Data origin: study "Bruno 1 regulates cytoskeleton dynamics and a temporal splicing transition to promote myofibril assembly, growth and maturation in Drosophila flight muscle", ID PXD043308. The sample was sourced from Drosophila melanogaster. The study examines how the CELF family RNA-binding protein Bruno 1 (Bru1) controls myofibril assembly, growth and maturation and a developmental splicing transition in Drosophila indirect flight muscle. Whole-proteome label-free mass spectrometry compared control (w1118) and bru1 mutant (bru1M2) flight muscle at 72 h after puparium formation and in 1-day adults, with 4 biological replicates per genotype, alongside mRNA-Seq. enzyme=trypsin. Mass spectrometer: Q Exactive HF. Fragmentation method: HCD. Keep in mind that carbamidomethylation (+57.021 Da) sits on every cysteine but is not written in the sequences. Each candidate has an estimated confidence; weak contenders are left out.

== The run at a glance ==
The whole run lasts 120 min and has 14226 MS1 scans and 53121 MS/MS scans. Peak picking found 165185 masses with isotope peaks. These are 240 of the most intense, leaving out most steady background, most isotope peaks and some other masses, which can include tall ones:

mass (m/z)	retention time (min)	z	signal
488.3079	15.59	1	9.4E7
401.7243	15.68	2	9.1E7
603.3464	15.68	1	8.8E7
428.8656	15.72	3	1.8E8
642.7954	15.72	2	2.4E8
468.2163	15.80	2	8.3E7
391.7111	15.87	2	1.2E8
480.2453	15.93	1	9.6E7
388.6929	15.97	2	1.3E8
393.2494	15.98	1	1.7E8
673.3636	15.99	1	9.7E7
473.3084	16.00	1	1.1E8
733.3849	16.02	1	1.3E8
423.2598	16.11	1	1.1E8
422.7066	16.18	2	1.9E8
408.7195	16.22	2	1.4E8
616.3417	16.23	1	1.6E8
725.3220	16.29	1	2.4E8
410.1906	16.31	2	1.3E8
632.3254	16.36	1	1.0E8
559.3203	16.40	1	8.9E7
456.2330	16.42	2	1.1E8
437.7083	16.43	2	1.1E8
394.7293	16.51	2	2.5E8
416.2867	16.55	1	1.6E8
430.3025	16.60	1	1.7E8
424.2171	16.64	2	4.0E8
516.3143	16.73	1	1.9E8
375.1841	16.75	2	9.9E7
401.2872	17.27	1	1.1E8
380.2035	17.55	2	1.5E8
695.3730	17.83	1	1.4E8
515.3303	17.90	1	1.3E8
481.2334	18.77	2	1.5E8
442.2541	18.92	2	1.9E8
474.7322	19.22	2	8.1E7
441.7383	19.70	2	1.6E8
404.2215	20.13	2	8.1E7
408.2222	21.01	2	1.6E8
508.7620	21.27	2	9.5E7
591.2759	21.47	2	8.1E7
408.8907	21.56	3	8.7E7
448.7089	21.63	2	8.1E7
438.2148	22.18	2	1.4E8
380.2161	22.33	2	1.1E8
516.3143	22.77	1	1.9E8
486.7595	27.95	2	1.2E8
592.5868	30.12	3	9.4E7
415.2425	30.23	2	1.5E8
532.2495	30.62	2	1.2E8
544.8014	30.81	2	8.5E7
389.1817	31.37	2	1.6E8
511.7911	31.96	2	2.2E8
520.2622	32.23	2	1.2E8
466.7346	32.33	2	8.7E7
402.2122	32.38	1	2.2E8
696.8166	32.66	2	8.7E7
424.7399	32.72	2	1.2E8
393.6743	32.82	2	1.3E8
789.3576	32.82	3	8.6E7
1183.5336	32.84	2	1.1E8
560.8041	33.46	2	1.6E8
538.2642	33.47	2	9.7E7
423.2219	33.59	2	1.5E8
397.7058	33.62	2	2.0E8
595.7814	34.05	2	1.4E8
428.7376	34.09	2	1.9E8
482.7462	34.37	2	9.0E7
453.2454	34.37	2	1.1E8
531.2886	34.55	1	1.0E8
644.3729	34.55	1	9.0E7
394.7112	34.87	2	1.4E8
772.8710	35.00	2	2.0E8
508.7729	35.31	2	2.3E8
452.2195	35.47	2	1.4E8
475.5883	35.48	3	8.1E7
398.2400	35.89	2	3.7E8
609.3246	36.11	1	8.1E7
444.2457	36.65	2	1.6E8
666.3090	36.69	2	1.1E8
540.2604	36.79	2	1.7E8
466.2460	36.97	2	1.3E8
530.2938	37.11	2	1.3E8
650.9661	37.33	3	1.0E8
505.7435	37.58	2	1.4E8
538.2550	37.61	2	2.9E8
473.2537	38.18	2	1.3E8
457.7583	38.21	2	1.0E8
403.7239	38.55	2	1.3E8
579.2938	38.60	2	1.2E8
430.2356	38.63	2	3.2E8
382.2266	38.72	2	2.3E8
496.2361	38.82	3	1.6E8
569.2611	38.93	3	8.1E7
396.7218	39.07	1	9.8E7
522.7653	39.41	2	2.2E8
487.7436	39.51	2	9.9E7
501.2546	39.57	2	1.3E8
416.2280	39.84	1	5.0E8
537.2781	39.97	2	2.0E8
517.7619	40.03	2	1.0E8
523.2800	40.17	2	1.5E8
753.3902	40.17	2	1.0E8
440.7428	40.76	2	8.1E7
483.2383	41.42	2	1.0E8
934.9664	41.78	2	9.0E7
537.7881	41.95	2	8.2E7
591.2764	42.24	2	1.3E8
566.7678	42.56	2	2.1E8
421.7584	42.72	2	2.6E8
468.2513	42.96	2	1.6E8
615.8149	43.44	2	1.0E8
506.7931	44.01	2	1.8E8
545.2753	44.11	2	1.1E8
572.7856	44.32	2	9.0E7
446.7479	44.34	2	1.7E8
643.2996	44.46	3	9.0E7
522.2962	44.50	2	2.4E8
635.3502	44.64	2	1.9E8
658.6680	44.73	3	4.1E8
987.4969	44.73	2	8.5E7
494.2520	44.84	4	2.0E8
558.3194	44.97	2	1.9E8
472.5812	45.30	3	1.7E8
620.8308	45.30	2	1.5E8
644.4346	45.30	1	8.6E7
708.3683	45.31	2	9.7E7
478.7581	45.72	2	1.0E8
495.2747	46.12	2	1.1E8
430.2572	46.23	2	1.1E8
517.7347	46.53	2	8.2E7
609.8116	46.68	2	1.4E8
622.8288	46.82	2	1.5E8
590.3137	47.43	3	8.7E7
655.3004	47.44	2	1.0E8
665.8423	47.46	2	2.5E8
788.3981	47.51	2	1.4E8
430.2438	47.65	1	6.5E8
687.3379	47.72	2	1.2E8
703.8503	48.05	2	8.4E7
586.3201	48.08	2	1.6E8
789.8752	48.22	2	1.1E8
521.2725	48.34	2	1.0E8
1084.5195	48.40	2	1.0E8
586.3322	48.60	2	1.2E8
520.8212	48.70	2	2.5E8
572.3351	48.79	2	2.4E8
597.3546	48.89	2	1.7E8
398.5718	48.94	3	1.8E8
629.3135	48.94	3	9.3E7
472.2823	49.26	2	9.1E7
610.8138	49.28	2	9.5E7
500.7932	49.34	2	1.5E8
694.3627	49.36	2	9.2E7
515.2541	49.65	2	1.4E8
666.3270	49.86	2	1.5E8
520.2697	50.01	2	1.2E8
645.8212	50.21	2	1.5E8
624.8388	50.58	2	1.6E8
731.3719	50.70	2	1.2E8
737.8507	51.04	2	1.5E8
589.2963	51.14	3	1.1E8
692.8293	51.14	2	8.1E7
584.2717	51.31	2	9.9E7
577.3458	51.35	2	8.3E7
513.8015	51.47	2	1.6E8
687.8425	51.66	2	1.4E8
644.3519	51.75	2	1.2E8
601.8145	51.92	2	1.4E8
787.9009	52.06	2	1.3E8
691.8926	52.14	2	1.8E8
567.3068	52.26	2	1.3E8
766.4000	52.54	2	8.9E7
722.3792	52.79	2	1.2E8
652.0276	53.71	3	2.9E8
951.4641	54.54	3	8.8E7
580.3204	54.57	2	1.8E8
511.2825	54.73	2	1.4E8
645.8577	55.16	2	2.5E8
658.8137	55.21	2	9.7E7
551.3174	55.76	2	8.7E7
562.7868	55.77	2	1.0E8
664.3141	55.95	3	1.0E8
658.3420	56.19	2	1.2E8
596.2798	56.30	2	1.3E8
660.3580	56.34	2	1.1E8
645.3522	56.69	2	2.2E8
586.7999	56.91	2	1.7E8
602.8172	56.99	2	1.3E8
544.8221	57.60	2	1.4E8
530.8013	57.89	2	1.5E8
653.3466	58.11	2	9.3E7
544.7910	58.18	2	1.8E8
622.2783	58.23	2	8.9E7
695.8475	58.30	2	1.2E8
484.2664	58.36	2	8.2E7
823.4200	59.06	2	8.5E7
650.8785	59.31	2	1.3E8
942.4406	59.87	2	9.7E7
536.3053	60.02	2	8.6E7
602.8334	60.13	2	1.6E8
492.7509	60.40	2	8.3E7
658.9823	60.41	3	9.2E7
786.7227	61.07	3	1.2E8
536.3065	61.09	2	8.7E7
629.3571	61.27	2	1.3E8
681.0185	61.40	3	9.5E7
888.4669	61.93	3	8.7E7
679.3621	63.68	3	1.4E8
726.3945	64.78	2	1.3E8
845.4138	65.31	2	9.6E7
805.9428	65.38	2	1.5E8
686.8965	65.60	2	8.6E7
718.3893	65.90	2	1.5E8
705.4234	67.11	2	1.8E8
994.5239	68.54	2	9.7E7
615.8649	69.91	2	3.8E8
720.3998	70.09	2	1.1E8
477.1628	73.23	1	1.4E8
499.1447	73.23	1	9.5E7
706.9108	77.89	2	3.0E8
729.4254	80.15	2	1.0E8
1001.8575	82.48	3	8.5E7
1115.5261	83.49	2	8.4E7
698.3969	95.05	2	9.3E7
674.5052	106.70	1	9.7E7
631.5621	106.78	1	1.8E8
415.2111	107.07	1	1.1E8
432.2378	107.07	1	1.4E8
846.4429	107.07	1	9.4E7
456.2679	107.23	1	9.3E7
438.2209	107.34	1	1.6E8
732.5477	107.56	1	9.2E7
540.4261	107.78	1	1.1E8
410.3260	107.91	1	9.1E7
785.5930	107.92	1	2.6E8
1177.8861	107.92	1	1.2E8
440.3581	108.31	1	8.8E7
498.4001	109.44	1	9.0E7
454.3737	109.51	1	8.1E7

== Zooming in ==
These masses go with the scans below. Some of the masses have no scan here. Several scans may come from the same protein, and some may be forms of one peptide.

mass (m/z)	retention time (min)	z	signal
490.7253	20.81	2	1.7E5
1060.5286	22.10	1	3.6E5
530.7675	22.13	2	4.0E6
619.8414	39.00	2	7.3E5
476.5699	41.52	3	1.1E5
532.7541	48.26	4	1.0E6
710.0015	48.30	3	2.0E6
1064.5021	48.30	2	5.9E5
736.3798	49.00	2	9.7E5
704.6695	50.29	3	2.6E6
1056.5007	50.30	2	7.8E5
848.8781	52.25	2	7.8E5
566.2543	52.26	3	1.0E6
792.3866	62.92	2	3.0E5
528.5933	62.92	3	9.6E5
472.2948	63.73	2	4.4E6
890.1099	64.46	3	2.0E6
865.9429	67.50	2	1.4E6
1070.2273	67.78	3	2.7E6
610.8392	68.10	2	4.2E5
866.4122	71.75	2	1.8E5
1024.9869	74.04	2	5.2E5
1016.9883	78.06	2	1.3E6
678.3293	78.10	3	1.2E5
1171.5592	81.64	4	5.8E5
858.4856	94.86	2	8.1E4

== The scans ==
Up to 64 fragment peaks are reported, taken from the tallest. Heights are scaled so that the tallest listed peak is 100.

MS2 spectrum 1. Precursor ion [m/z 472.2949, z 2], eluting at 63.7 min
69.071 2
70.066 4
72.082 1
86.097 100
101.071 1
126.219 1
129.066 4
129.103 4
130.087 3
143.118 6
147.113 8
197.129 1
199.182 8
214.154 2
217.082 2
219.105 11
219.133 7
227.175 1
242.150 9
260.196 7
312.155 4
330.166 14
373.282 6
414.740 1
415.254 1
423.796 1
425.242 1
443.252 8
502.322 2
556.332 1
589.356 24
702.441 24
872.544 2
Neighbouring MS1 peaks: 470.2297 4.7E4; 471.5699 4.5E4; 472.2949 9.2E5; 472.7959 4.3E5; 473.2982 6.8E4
Marked peaks: Imm-L/I (86.10) | a2 (101.07) | b2 (129.07) | y1-H2O (129.10) | y1-NH3 (130.09) | y1 (147.11) | int II-CO (199.18) | a3 (214.15) | int SE (217.08) | int II (227.18) | b3 (242.15) | y2 (260.20) | int ISE-H2O (312.16) | int ISE (330.17) | y3 (373.28) | int IISE (443.25) | y4 (502.32) | y5 (589.36) | y6 (702.44) | y8 (872.54)
What it could be:
1. AGIISELLK | almost certain
From: Glutaredoxin-related protein 5, mitochondrial (Grx5, Q8SXQ5)

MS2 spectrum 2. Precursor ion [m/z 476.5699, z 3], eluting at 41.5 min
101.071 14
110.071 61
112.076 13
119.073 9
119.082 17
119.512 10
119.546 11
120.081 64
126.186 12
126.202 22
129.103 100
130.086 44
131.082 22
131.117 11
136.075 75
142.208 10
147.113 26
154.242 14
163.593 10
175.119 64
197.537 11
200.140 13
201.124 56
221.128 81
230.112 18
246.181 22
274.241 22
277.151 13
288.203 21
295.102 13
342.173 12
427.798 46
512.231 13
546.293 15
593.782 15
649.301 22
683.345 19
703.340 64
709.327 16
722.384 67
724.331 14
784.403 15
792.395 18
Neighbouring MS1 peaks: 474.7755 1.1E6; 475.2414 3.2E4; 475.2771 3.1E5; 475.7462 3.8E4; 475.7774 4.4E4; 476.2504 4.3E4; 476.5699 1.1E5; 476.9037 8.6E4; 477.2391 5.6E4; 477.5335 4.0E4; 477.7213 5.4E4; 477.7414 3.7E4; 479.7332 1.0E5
Marked peaks: Imm-Q (101.07) | Imm-H (110.07) | y1 (175.12) | y2 (288.20) | y5++ (342.17) | y4 (546.29) | y9++ (593.78) | y10-NH3++ (649.30) | y5 (683.35) | y6 (784.40)
What it could be:
1. IQCELTHEELR | highly likely
From: Purine nucleoside phosphorylase (CG16760, M9PE19)

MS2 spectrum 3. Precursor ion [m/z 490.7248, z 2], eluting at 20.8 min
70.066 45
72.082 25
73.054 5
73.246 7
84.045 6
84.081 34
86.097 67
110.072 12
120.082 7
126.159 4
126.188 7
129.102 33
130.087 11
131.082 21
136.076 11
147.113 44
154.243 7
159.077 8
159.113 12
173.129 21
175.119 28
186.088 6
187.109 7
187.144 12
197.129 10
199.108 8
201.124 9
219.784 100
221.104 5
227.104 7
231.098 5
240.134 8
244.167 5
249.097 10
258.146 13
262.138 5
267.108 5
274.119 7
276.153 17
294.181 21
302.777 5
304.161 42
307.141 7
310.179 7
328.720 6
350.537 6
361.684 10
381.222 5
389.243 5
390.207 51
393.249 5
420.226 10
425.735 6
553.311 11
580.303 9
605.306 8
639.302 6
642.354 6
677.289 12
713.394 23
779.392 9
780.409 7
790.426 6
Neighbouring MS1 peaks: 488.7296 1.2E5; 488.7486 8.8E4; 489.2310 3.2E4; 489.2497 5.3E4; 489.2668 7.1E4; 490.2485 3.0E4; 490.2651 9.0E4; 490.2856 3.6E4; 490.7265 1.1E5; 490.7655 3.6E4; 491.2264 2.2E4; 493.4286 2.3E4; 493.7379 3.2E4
Marked peaks: no assignments
What it could be: not identified

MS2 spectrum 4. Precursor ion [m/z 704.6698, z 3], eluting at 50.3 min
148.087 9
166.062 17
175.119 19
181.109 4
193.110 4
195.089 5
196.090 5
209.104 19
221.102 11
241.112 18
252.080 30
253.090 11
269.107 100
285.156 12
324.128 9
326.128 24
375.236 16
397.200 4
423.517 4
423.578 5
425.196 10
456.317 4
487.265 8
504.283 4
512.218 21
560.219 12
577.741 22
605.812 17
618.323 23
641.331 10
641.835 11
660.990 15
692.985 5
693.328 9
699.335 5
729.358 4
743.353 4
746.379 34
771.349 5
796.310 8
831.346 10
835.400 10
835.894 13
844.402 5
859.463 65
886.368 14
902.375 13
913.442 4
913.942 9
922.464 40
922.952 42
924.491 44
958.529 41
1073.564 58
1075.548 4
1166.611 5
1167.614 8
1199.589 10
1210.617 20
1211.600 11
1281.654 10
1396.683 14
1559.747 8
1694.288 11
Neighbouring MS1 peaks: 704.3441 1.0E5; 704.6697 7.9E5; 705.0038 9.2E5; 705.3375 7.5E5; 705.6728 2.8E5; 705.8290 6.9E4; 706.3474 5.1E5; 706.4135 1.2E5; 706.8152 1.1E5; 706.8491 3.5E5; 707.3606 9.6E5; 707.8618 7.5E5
Marked peaks: y1 (175.12) | int AH-CO (181.11) | int HG (195.09) | int AH (209.10) | a2 (241.11) | b2 (269.11) | int GVQ (285.16) | int DAH (324.13) | b3 (326.13) | y3 (375.24) | a4 (397.20) | b4 (425.20) | y4 (504.28) | b10++ (577.74) | y10++ (605.81) | y5 (618.32) | y11++ (641.33) | y11++ isotope (641.84) | y17+++ (660.99) | y6-NH3 (729.36) | y6 (746.38) | b7 (831.35) | y14-H2O++ (835.40) | y14-NH3++ (835.89) | y14++ (844.40) | y7 (859.46) | b8 (902.38) | y16-H2O++ (913.44) | y16-NH3++ (913.94) | y8 (958.53) | y9 (1073.56) | y10 (1210.62) | y11 (1281.65) | y12 (1396.68) | y13 (1559.75)
What it could be:
1. MHGVQYDAHDVLQNESLR | almost certain
From: Glutaredoxin-related protein 5, mitochondrial (Grx5, Q8SXQ5)

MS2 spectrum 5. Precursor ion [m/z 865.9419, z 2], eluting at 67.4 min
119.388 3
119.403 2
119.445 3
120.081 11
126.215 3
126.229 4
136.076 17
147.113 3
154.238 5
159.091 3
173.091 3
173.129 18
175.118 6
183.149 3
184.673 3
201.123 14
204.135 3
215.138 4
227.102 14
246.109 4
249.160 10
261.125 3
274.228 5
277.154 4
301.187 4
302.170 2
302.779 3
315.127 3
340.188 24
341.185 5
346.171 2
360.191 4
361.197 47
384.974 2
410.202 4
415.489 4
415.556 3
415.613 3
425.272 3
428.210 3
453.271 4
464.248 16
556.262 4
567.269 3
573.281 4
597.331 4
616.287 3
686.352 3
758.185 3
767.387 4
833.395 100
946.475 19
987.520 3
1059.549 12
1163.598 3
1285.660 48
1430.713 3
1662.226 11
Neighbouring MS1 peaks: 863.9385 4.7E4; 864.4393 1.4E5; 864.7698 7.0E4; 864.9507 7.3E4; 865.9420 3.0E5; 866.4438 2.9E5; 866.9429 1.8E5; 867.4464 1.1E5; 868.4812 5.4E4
Marked peaks: Imm-Y (136.08) | Imm-W (159.09) | a2 (173.13) | y1 (175.12) | b2 (201.12) | int LT (215.14) | int PE (227.10) | int TGS (246.11) | b3 (302.17) | int PEL (340.19) | y2 (361.20) | b5-H2O (428.21) | int PELI (453.27) | y4 (573.28) | b8-H2O (767.39) | y6 (833.40) | y7 (946.48) | y10 (1285.66)
What it could be:
1. SLTGSPELIPYPDWR | almost certain
From: Protein yellow (y, P09957)

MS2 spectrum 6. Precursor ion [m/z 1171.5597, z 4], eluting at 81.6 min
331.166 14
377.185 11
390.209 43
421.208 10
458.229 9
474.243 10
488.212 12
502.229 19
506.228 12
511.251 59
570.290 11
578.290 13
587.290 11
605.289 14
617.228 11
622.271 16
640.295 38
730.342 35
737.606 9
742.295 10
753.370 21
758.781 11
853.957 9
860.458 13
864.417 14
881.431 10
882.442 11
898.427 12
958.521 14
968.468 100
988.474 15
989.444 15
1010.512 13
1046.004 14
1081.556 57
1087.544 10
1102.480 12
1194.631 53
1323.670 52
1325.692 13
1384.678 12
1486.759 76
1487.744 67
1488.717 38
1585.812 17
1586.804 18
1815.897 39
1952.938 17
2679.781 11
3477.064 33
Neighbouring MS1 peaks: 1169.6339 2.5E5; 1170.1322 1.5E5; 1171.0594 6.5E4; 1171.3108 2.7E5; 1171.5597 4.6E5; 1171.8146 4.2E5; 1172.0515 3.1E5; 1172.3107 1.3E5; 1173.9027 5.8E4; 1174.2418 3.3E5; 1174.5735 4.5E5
Marked peaks: no assignments
What it could be: unknown

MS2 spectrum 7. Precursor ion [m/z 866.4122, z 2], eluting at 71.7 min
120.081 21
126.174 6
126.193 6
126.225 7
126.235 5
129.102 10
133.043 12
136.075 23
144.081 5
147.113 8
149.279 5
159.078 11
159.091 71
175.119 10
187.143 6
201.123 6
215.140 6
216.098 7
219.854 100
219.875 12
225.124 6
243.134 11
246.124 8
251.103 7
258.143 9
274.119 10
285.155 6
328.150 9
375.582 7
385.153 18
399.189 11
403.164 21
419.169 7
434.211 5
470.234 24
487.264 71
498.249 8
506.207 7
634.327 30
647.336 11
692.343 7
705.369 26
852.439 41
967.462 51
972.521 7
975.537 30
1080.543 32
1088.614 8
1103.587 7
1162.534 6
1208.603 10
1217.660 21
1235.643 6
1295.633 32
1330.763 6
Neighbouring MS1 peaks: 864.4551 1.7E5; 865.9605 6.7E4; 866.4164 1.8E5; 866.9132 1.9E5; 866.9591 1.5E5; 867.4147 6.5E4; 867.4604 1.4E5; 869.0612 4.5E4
Marked peaks: Imm-F (120.08) | Imm-Y (136.08) | Imm-W (159.09) | y1 (175.12) | int SQ (216.10) | int SW-CO (246.12) | b2 (251.10) | int SW (274.12) | b3-H2O (419.17) | y4-NH3 (470.23) | y4 (487.26) | b4-H2O (506.21) | y5 (634.33) | y6 (705.37) | y7 (852.44) | y8 (967.46) | y9 (1080.54) | y10 (1208.60) | y11 (1295.63)
What it could be:
1. YSWSQLDFAFPNTR | almost certain
From: Protein yellow (y, P09957)

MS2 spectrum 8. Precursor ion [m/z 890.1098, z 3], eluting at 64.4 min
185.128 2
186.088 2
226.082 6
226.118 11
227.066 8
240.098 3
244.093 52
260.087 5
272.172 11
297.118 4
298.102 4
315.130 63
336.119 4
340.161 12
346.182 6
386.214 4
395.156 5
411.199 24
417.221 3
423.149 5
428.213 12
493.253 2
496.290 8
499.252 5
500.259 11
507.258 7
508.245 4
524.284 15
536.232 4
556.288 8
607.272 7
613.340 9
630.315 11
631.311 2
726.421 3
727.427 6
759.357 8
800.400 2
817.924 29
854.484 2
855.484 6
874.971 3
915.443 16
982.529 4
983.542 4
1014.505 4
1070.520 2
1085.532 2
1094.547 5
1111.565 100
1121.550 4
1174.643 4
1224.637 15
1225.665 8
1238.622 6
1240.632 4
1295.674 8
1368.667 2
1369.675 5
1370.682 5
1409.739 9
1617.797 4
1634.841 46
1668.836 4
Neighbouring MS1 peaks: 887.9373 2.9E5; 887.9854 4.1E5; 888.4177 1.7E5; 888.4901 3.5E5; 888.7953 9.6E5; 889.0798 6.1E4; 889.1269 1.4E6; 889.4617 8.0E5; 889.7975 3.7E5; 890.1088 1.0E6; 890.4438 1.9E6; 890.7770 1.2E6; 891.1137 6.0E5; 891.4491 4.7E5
Marked peaks: int AL (185.13) | int NA (186.09) | b2-H2O (226.08) | int PQ (226.12) | b2-NH3 (227.07) | b2 (244.09) | int SGD (260.09) | b3-H2O (297.12) | b3-NH3 (298.10) | b3 (315.13) | int GDY (336.12) | int PQN (340.16) | y3 (346.18) | int PQNA (411.20) | int SGDY (423.15) | b4 (428.21) | y4 (493.25) | b5 (499.25) | int PQNAL (524.28) | y10++ (556.29) | y5 (630.32) | y6 (759.36) | y15++ (817.92) | y8 (915.44) | y9 (1014.51) | y20++ (1085.53) | y10-NH3 (1094.55) | y10 (1111.57) | y11 (1224.64) | b24-H2O++ (1238.62) | y12 (1295.67) | y13 (1409.74) | y15-NH3 (1617.80) | y15 (1634.84)
What it could be:
1. DQALASGDYIPQNALPVGVEHFGNR | almost certain
From: Protein yellow (y, P09957)

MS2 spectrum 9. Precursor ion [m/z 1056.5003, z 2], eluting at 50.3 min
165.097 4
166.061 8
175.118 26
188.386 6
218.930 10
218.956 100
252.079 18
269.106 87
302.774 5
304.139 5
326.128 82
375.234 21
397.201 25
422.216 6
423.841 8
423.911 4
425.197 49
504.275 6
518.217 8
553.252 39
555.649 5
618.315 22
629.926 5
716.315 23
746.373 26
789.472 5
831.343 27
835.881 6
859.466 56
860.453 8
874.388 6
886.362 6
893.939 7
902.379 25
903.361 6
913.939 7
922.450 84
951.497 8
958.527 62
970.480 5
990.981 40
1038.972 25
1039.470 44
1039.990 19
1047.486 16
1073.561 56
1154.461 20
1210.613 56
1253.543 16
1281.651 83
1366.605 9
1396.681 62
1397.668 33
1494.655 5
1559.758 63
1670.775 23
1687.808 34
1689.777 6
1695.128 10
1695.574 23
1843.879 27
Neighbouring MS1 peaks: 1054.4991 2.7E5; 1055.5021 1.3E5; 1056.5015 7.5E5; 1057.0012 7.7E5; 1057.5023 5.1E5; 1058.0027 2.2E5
The same neutral mass as scan 4, at another charge and at about the same time. Recurring here: scan 4's y6, y7, y8, y9, y10, y11, y12 and y13.
Marked peaks: y1 (175.12) | b2 (269.11) | b3 (326.13) | y3 (375.23) | a4 (397.20) | int HGVQ (422.22) | b4 (425.20) | y4 (504.28) | b5 (553.25) | y5 (618.32) | b6 (716.32) | y6 (746.37) | b7 (831.34) | y14-NH3++ (835.88) | y7 (859.47) | a8 (874.39) | y15++ (893.94) | b8 (902.38) | y16-NH3++ (913.94) | y16++ (922.45) | y8 (958.53) | y17++ (990.98) | precursor-H2O++ (1047.49) | y9 (1073.56) | b10 (1154.46) | y10 (1210.61) | b11 (1253.54) | y11 (1281.65) | b12 (1366.61) | y12 (1396.68) | b13 (1494.66) | y13 (1559.76) | y14-NH3 (1670.78) | y14 (1687.81) | y16 (1843.88)
What it could be:
1. MHGVQYDAHDVLQNESLR | almost certain
From: Glutaredoxin-related protein 5, mitochondrial (Grx5, Q8SXQ5)

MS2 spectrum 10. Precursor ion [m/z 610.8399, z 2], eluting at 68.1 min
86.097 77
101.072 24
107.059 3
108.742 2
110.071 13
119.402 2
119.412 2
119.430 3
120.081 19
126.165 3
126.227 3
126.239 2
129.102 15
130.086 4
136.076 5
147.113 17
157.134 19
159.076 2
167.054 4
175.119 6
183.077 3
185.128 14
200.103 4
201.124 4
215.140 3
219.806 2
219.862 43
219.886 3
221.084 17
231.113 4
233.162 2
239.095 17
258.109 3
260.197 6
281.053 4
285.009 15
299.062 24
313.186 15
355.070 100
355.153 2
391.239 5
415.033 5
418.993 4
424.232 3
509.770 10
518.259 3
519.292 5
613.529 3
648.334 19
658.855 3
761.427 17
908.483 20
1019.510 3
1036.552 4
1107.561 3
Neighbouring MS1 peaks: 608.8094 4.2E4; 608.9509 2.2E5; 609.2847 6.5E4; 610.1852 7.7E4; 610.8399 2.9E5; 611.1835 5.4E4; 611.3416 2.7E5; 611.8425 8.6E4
Marked peaks: Imm-L/I (86.10) | Imm-Q (101.07) | Imm-F (120.08) | y1-H2O (129.10) | y1-NH3 (130.09) | y1 (147.11) | a2 (157.13) | b2 (185.13) | int AQ (200.10) | int EQ (258.11) | y2 (260.20) | b3 (313.19) | y3 (391.24) | y8-H2O++ (509.77) | int QFIE (518.26) | y4 (519.29) | y5 (648.33) | y6 (761.43) | y7 (908.48) | y8-NH3 (1019.51) | y8 (1036.55)
What it could be:
1. LAQFIEQMLK | almost certain
From: asparagine--tRNA ligase (AsnRS-m, Q7JZR5)

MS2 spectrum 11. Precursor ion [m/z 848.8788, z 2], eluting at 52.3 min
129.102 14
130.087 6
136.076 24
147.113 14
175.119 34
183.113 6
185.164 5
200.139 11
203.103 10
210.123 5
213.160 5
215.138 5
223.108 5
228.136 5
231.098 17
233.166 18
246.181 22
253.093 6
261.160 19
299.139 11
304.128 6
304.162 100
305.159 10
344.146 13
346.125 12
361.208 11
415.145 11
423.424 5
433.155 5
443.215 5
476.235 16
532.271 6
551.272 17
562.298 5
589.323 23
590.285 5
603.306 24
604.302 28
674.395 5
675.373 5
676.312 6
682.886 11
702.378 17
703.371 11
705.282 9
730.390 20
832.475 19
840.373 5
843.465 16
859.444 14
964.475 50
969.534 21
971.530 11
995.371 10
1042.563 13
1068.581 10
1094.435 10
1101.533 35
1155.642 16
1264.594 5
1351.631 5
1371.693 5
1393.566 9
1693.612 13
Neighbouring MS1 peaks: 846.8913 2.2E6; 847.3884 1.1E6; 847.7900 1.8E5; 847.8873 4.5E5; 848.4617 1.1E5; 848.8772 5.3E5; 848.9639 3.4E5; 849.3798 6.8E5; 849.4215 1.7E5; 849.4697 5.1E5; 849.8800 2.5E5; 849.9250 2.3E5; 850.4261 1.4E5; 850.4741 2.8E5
Marked peaks: Imm-Y (136.08) | y1 (175.12) | a2 (203.10) | b2 (231.10) | int HD (253.09) | y2 (304.16) | b3 (346.13) | b4-H2O (415.15) | b4 (433.16) | y4 (532.27) | y9++ (551.27) | y5 (603.31) | y11++ (676.31) | y6 (702.38) | precursor-NH3++ (840.37) | y8 (964.48) | b8 (995.37) | b9 (1094.44) | y9 (1101.53) | y10 (1264.59) | y11 (1351.63)
What it could be:
1. TEDSYHDFVALDER | almost certain
From: Protein yellow (y, P09957)

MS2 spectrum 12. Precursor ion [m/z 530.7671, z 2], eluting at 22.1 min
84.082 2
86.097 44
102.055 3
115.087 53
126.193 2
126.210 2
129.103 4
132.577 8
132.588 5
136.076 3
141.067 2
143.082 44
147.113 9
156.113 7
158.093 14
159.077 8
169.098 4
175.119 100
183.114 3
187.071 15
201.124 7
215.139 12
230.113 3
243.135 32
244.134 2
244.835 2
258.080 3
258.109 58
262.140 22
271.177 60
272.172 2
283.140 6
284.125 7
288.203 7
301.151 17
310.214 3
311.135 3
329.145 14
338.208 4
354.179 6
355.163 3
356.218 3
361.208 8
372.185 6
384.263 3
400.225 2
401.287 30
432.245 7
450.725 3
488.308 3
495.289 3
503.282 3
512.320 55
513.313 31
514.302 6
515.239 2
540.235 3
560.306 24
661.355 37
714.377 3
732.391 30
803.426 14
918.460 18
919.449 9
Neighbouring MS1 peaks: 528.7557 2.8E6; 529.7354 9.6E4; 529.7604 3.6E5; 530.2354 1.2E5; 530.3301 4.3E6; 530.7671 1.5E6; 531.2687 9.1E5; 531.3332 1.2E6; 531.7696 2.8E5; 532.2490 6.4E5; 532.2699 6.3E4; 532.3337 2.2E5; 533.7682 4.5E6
Marked peaks: Imm-K-NH3 (84.08) | a2 (115.09) | y1-H2O (129.10) | b2 (143.08) | y1 (147.11) | a3 (230.11) | b3 (258.11) | y2 (262.14) | a4 (301.15) | b4-H2O (311.14) | b4 (329.15) | y3 (361.21) | y4 (432.25) | y10-H2O++ (450.73) | y5 (503.28) | b7-H2O (540.24) | y6 (560.31) | y7 (661.36) | y8-H2O (714.38) | y8 (732.39) | y9 (803.43) | y10 (918.46)
What it could be:
1. AADAATGAAVDK | almost certain
From: Glutaredoxin-related protein 5, mitochondrial (Grx5, Q8SXQ5)

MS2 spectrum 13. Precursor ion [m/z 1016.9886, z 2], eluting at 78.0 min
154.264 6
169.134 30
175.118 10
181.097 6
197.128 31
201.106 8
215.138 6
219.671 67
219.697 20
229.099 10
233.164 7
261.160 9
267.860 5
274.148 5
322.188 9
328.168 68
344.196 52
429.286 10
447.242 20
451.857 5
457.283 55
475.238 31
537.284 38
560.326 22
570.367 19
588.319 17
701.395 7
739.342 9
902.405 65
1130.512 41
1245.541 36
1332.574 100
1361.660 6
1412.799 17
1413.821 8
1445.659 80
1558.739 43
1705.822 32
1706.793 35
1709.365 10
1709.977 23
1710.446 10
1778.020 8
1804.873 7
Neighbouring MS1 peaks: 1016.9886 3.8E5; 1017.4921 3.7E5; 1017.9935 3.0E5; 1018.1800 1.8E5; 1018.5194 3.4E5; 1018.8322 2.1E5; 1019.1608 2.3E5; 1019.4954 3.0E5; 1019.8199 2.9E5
Marked peaks: int PV-CO (169.13) | y1 (175.12) | int PV (197.13) | a2 (201.11) | b2 (229.10) | int FL-CO (233.16) | int FL (261.16) | y2 (322.19) | b3 (328.17) | int PVF (344.20) | a4 (447.24) | int PVFL (457.28) | b4 (475.24) | y4 (537.28) | a5 (560.33) | int PVFLL (570.37) | b5 (588.32) | b6 (701.40) | y6 (739.34) | y7 (902.41) | y9 (1130.51) | y10 (1245.54) | y11 (1332.57) | y12 (1445.66) | y13 (1558.74) | y14 (1705.82) | y15 (1804.87)
What it could be:
1. MPVFLLSDLDYSDTNFR | almost certain
From: Protein yellow (y, P09957)

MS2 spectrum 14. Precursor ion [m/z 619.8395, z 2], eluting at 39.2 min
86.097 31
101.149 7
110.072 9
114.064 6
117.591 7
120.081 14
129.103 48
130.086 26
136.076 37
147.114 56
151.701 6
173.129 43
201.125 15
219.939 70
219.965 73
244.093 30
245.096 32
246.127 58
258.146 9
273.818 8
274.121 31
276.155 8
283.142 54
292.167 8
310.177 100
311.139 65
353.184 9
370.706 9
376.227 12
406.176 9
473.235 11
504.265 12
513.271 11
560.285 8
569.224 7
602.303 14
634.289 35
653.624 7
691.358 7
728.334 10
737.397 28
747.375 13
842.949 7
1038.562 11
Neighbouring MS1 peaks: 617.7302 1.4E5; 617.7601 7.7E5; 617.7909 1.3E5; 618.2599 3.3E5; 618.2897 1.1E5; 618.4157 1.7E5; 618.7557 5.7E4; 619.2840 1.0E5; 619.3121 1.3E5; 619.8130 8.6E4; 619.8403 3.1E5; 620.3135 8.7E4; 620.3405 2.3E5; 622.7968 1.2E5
Marked peaks: no assignments
What it could be: no reliable match

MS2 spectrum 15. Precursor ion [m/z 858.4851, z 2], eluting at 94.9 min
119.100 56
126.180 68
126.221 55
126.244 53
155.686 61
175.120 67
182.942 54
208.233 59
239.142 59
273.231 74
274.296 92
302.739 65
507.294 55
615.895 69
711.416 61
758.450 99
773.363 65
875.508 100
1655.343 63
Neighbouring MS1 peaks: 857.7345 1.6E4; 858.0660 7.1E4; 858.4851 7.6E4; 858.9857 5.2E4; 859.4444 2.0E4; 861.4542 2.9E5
Marked peaks: no assignments
What it could be: unassigned

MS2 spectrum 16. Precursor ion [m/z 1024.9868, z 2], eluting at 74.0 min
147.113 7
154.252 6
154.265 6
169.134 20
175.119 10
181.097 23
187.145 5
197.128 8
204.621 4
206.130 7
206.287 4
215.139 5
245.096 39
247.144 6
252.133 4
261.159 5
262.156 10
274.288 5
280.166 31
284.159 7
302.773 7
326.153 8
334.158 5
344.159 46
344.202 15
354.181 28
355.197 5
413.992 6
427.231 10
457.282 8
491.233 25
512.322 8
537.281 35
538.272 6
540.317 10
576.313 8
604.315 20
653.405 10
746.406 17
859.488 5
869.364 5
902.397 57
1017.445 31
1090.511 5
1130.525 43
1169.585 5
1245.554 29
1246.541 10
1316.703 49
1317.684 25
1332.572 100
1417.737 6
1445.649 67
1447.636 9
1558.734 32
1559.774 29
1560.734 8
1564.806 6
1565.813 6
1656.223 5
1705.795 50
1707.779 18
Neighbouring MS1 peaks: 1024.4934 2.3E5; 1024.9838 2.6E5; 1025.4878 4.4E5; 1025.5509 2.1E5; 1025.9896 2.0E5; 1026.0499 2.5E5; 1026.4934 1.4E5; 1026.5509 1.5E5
Compared with scan 13, this peptide measures about 16.00 Da heavier. Recurring here: scan 13's y4, y7, y9, y10, y11, y12, y13 and y14. Moved by the same mass: scan 13's b2 to 245.10, b3 to 344.16, b4 to 491.23, b5 to 604.32.
Marked peaks: int PV-CO (169.13) | y1 (175.12) | b2-CH4SO (181.10) | int PV (197.13) | b2 (245.10) | int VF (247.14) | int FL (261.16) | b3-CH4SO (280.17) | b3-H2O (326.15) | b3 (344.16) | b4-CH4SO (427.23) | int PVFL (457.28) | b4 (491.23) | y4 (537.28) | b5-CH4SO (540.32) | b5 (604.32) | b6-CH4SO (653.41) | y7 (902.40) | y8 (1017.45) | y9 (1130.53) | y10 (1245.55) | y11 (1332.57) | y12 (1445.65) | y13 (1558.73) | y14 (1705.80)
What it could be:
1. M(ox)PVFLLSDLDYSDTNFR | almost certain
From: Protein yellow (y, P09957)

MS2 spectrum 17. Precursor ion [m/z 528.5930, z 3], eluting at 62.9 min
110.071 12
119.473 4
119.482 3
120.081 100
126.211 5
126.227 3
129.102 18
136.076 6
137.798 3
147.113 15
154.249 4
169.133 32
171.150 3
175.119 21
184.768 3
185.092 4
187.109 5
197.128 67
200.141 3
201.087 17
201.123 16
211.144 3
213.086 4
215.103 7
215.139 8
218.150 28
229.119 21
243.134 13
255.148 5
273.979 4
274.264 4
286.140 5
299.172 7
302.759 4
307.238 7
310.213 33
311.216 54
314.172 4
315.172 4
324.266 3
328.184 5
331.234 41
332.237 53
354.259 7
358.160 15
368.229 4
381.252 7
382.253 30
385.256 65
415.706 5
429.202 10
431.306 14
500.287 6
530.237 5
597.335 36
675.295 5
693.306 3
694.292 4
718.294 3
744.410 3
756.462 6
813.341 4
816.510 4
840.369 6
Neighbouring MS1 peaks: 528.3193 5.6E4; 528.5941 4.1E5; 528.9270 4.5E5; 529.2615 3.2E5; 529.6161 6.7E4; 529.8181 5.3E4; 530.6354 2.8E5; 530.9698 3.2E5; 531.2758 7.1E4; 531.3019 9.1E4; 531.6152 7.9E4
Marked peaks: Imm-H (110.07) | Imm-F (120.08) | Imm-Y (136.08) | y1 (175.12) | y5++ (299.17) | y3-NH3 (368.23) | y3 (385.26) | y4 (500.29) | b5 (530.24) | y5 (597.34) | b6-H2O (675.30) | b6 (693.31) | y6 (744.41) | b7 (840.37)
What it could be:
1. FSAHSYFFPDPLR | almost certain
From: Protein yellow (y, P09957)

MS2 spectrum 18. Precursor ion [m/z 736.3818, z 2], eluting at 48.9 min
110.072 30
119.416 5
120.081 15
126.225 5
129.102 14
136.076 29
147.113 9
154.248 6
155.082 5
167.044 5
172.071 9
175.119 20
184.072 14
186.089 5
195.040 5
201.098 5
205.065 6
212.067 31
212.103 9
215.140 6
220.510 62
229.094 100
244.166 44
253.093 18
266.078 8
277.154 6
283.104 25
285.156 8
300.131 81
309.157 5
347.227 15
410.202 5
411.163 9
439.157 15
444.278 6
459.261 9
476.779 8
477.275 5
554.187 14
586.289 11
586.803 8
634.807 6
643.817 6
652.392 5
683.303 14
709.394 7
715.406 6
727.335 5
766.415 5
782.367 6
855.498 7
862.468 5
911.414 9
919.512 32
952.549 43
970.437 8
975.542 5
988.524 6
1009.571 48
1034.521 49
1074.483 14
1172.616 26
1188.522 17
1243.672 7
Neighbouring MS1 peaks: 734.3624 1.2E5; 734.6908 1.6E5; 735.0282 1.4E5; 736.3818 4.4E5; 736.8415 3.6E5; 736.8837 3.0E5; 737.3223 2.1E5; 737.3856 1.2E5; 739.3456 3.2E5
Marked peaks: y1-H2O (129.10) | Imm-Y (136.08) | y1 (147.11) | int GP (155.08) | int NA (186.09) | a2 (201.10) | b2-NH3 (212.07) | int PN (212.10) | b2 (229.09) | y2 (244.17) | b3-NH3 (283.10) | b3 (300.13) | int PPN (309.16) | int PPNT (410.20) | y4 (444.28) | y9++ (476.78) | y8 (855.50) | b9-H2O (911.41) | y9 (952.55) | y10 (1009.57) | y12 (1243.67)
What it could be:
1. NNAYGPPNTVSIPK | almost certain
From: Protein yellow (y, P09957)

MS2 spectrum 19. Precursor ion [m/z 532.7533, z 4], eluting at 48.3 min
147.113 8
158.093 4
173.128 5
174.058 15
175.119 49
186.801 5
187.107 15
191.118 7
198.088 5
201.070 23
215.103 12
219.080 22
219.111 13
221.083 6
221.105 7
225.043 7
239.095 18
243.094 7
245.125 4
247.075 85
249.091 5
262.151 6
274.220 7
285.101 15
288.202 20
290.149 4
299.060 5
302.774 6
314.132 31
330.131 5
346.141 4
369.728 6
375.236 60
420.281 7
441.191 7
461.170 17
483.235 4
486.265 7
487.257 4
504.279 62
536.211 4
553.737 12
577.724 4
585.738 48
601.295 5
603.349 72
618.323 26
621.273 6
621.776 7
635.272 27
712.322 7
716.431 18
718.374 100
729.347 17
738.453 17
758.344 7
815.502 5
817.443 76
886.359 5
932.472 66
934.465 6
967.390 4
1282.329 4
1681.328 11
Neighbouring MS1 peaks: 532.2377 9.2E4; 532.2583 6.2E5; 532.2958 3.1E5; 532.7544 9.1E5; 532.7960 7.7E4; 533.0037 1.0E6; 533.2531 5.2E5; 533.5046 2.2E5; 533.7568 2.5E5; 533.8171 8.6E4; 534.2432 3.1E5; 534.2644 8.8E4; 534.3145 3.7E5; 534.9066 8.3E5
Compared with scan 4, this peptide measures about 16.00 Da heavier. Shared peaks include that scan's y1, y3, y4 and y5. Shifted by that mass, divided by the ion's charge: scan 4's b2 to 285.10, b4 to 441.19, b10++ to 585.74.
Marked peaks: y1-NH3 (158.09) | y1 (175.12) | b2-CH4SO (221.11) | b2 (285.10) | y2 (288.20) | a3 (314.13) | y3 (375.24) | b4 (441.19) | y4-H2O (486.27) | y4-NH3 (487.26) | y4 (504.28) | b10++ (585.74) | y5-NH3 (601.30) | y5 (618.32) | b11++ (635.27) | y6-NH3 (729.35)
What it could be:
1. M(ox)HGVQYDAHDVLQNESLR | almost certain
From: Glutaredoxin-related protein 5, mitochondrial (Grx5, Q8SXQ5)
Looks chimeric with: MDVDVEISR [z=2] - b2 (247.08) | y2 (262.15) | b3 (346.14) | b4 (461.17) | y5 (603.35) | y6 (718.37) | y7 (817.44) | y8 (932.47)

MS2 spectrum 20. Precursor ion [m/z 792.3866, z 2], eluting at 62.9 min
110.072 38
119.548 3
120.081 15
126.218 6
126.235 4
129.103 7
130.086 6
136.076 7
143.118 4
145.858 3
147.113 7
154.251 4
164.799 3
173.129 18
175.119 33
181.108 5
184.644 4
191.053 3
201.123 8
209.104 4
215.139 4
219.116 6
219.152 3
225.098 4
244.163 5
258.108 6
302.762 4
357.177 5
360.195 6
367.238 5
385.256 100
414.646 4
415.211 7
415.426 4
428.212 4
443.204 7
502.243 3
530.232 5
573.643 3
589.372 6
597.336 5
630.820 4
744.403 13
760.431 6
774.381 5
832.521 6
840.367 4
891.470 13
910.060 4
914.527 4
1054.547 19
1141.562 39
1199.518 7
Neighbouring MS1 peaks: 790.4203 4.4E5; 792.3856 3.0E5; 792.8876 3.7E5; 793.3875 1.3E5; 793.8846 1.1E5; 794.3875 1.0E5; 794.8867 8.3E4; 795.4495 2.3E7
Same neutral mass as scan 17, in a different charge state and at about the same time. The peaks in common include that scan's b5, b7, y1, y3, y5 and y6.
Marked peaks: Imm-H (110.07) | Imm-F (120.08) | Imm-Y (136.08) | y1 (175.12) | int AH-CO (181.11) | int AH (209.10) | int HS (225.10) | y3 (385.26) | a4 (415.21) | b4 (443.20) | a5 (502.24) | b5 (530.23) | y5 (597.34) | y10-H2O++ (630.82) | y6 (744.40) | b7 (840.37) | y7 (891.47) | y8 (1054.55) | y9 (1141.56) | b10 (1199.52)
What it could be:
1. FSAHSYFFPDPLR | almost certain
From: Protein yellow (y, P09957)

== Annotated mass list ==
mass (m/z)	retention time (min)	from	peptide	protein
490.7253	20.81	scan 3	unassigned	-
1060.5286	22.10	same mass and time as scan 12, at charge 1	AADAATGAAVDK	Grx5
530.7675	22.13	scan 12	AADAATGAAVDK	Grx5
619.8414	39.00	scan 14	unassigned	-
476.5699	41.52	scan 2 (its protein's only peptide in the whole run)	IQCELTHEELR	Purine nucleoside phosphorylase (M9PE19) (rests on one peptide)
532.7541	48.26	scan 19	M(ox)HGVQYDAHDVLQNESLR	Grx5
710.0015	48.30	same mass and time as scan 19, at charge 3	M(ox)HGVQYDAHDVLQNESLR	Grx5
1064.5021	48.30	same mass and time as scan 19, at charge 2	M(ox)HGVQYDAHDVLQNESLR	Grx5
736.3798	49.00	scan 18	NNAYGPPNTVSIPK	y
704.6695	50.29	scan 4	MHGVQYDAHDVLQNESLR	Grx5
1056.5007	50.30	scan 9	MHGVQYDAHDVLQNESLR	Grx5
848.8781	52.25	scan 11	TEDSYHDFVALDER	y
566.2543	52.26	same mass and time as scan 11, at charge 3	TEDSYHDFVALDER	y
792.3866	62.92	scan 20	FSAHSYFFPDPLR	y
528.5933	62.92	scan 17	FSAHSYFFPDPLR	y
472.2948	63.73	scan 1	AGIISELLK	Grx5
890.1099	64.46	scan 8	DQALASGDYIPQNALPVGVEHFGNR	y
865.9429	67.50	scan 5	SLTGSPELIPYPDWR	y
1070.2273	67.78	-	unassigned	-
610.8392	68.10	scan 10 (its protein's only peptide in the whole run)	LAQFIEQMLK	AsnRS-m (rests on one peptide)
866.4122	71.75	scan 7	YSWSQLDFAFPNTR	y
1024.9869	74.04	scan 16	M(ox)PVFLLSDLDYSDTNFR	y
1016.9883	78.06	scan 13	MPVFLLSDLDYSDTNFR	y
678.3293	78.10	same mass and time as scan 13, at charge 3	MPVFLLSDLDYSDTNFR	y
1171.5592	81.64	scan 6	unassigned	-
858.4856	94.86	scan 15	unassigned	-

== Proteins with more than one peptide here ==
- Scans 1, 4, 9, 12 and 19: 3 peptides of Glutaredoxin-related protein 5, mitochondrial (Grx5, Q8SXQ5). These scans cover residues 30-41, 78-95 and 139-147 of its 159 residues.
- Scans 5, 7, 8, 11, 13, 16, 17, 18 and 20: 7 peptides of Protein yellow (y, P09957). These scans cover residues 29-42, 45-69, 93-107, 220-232, 289-302, 374-390 and 409-422 of its 541 residues.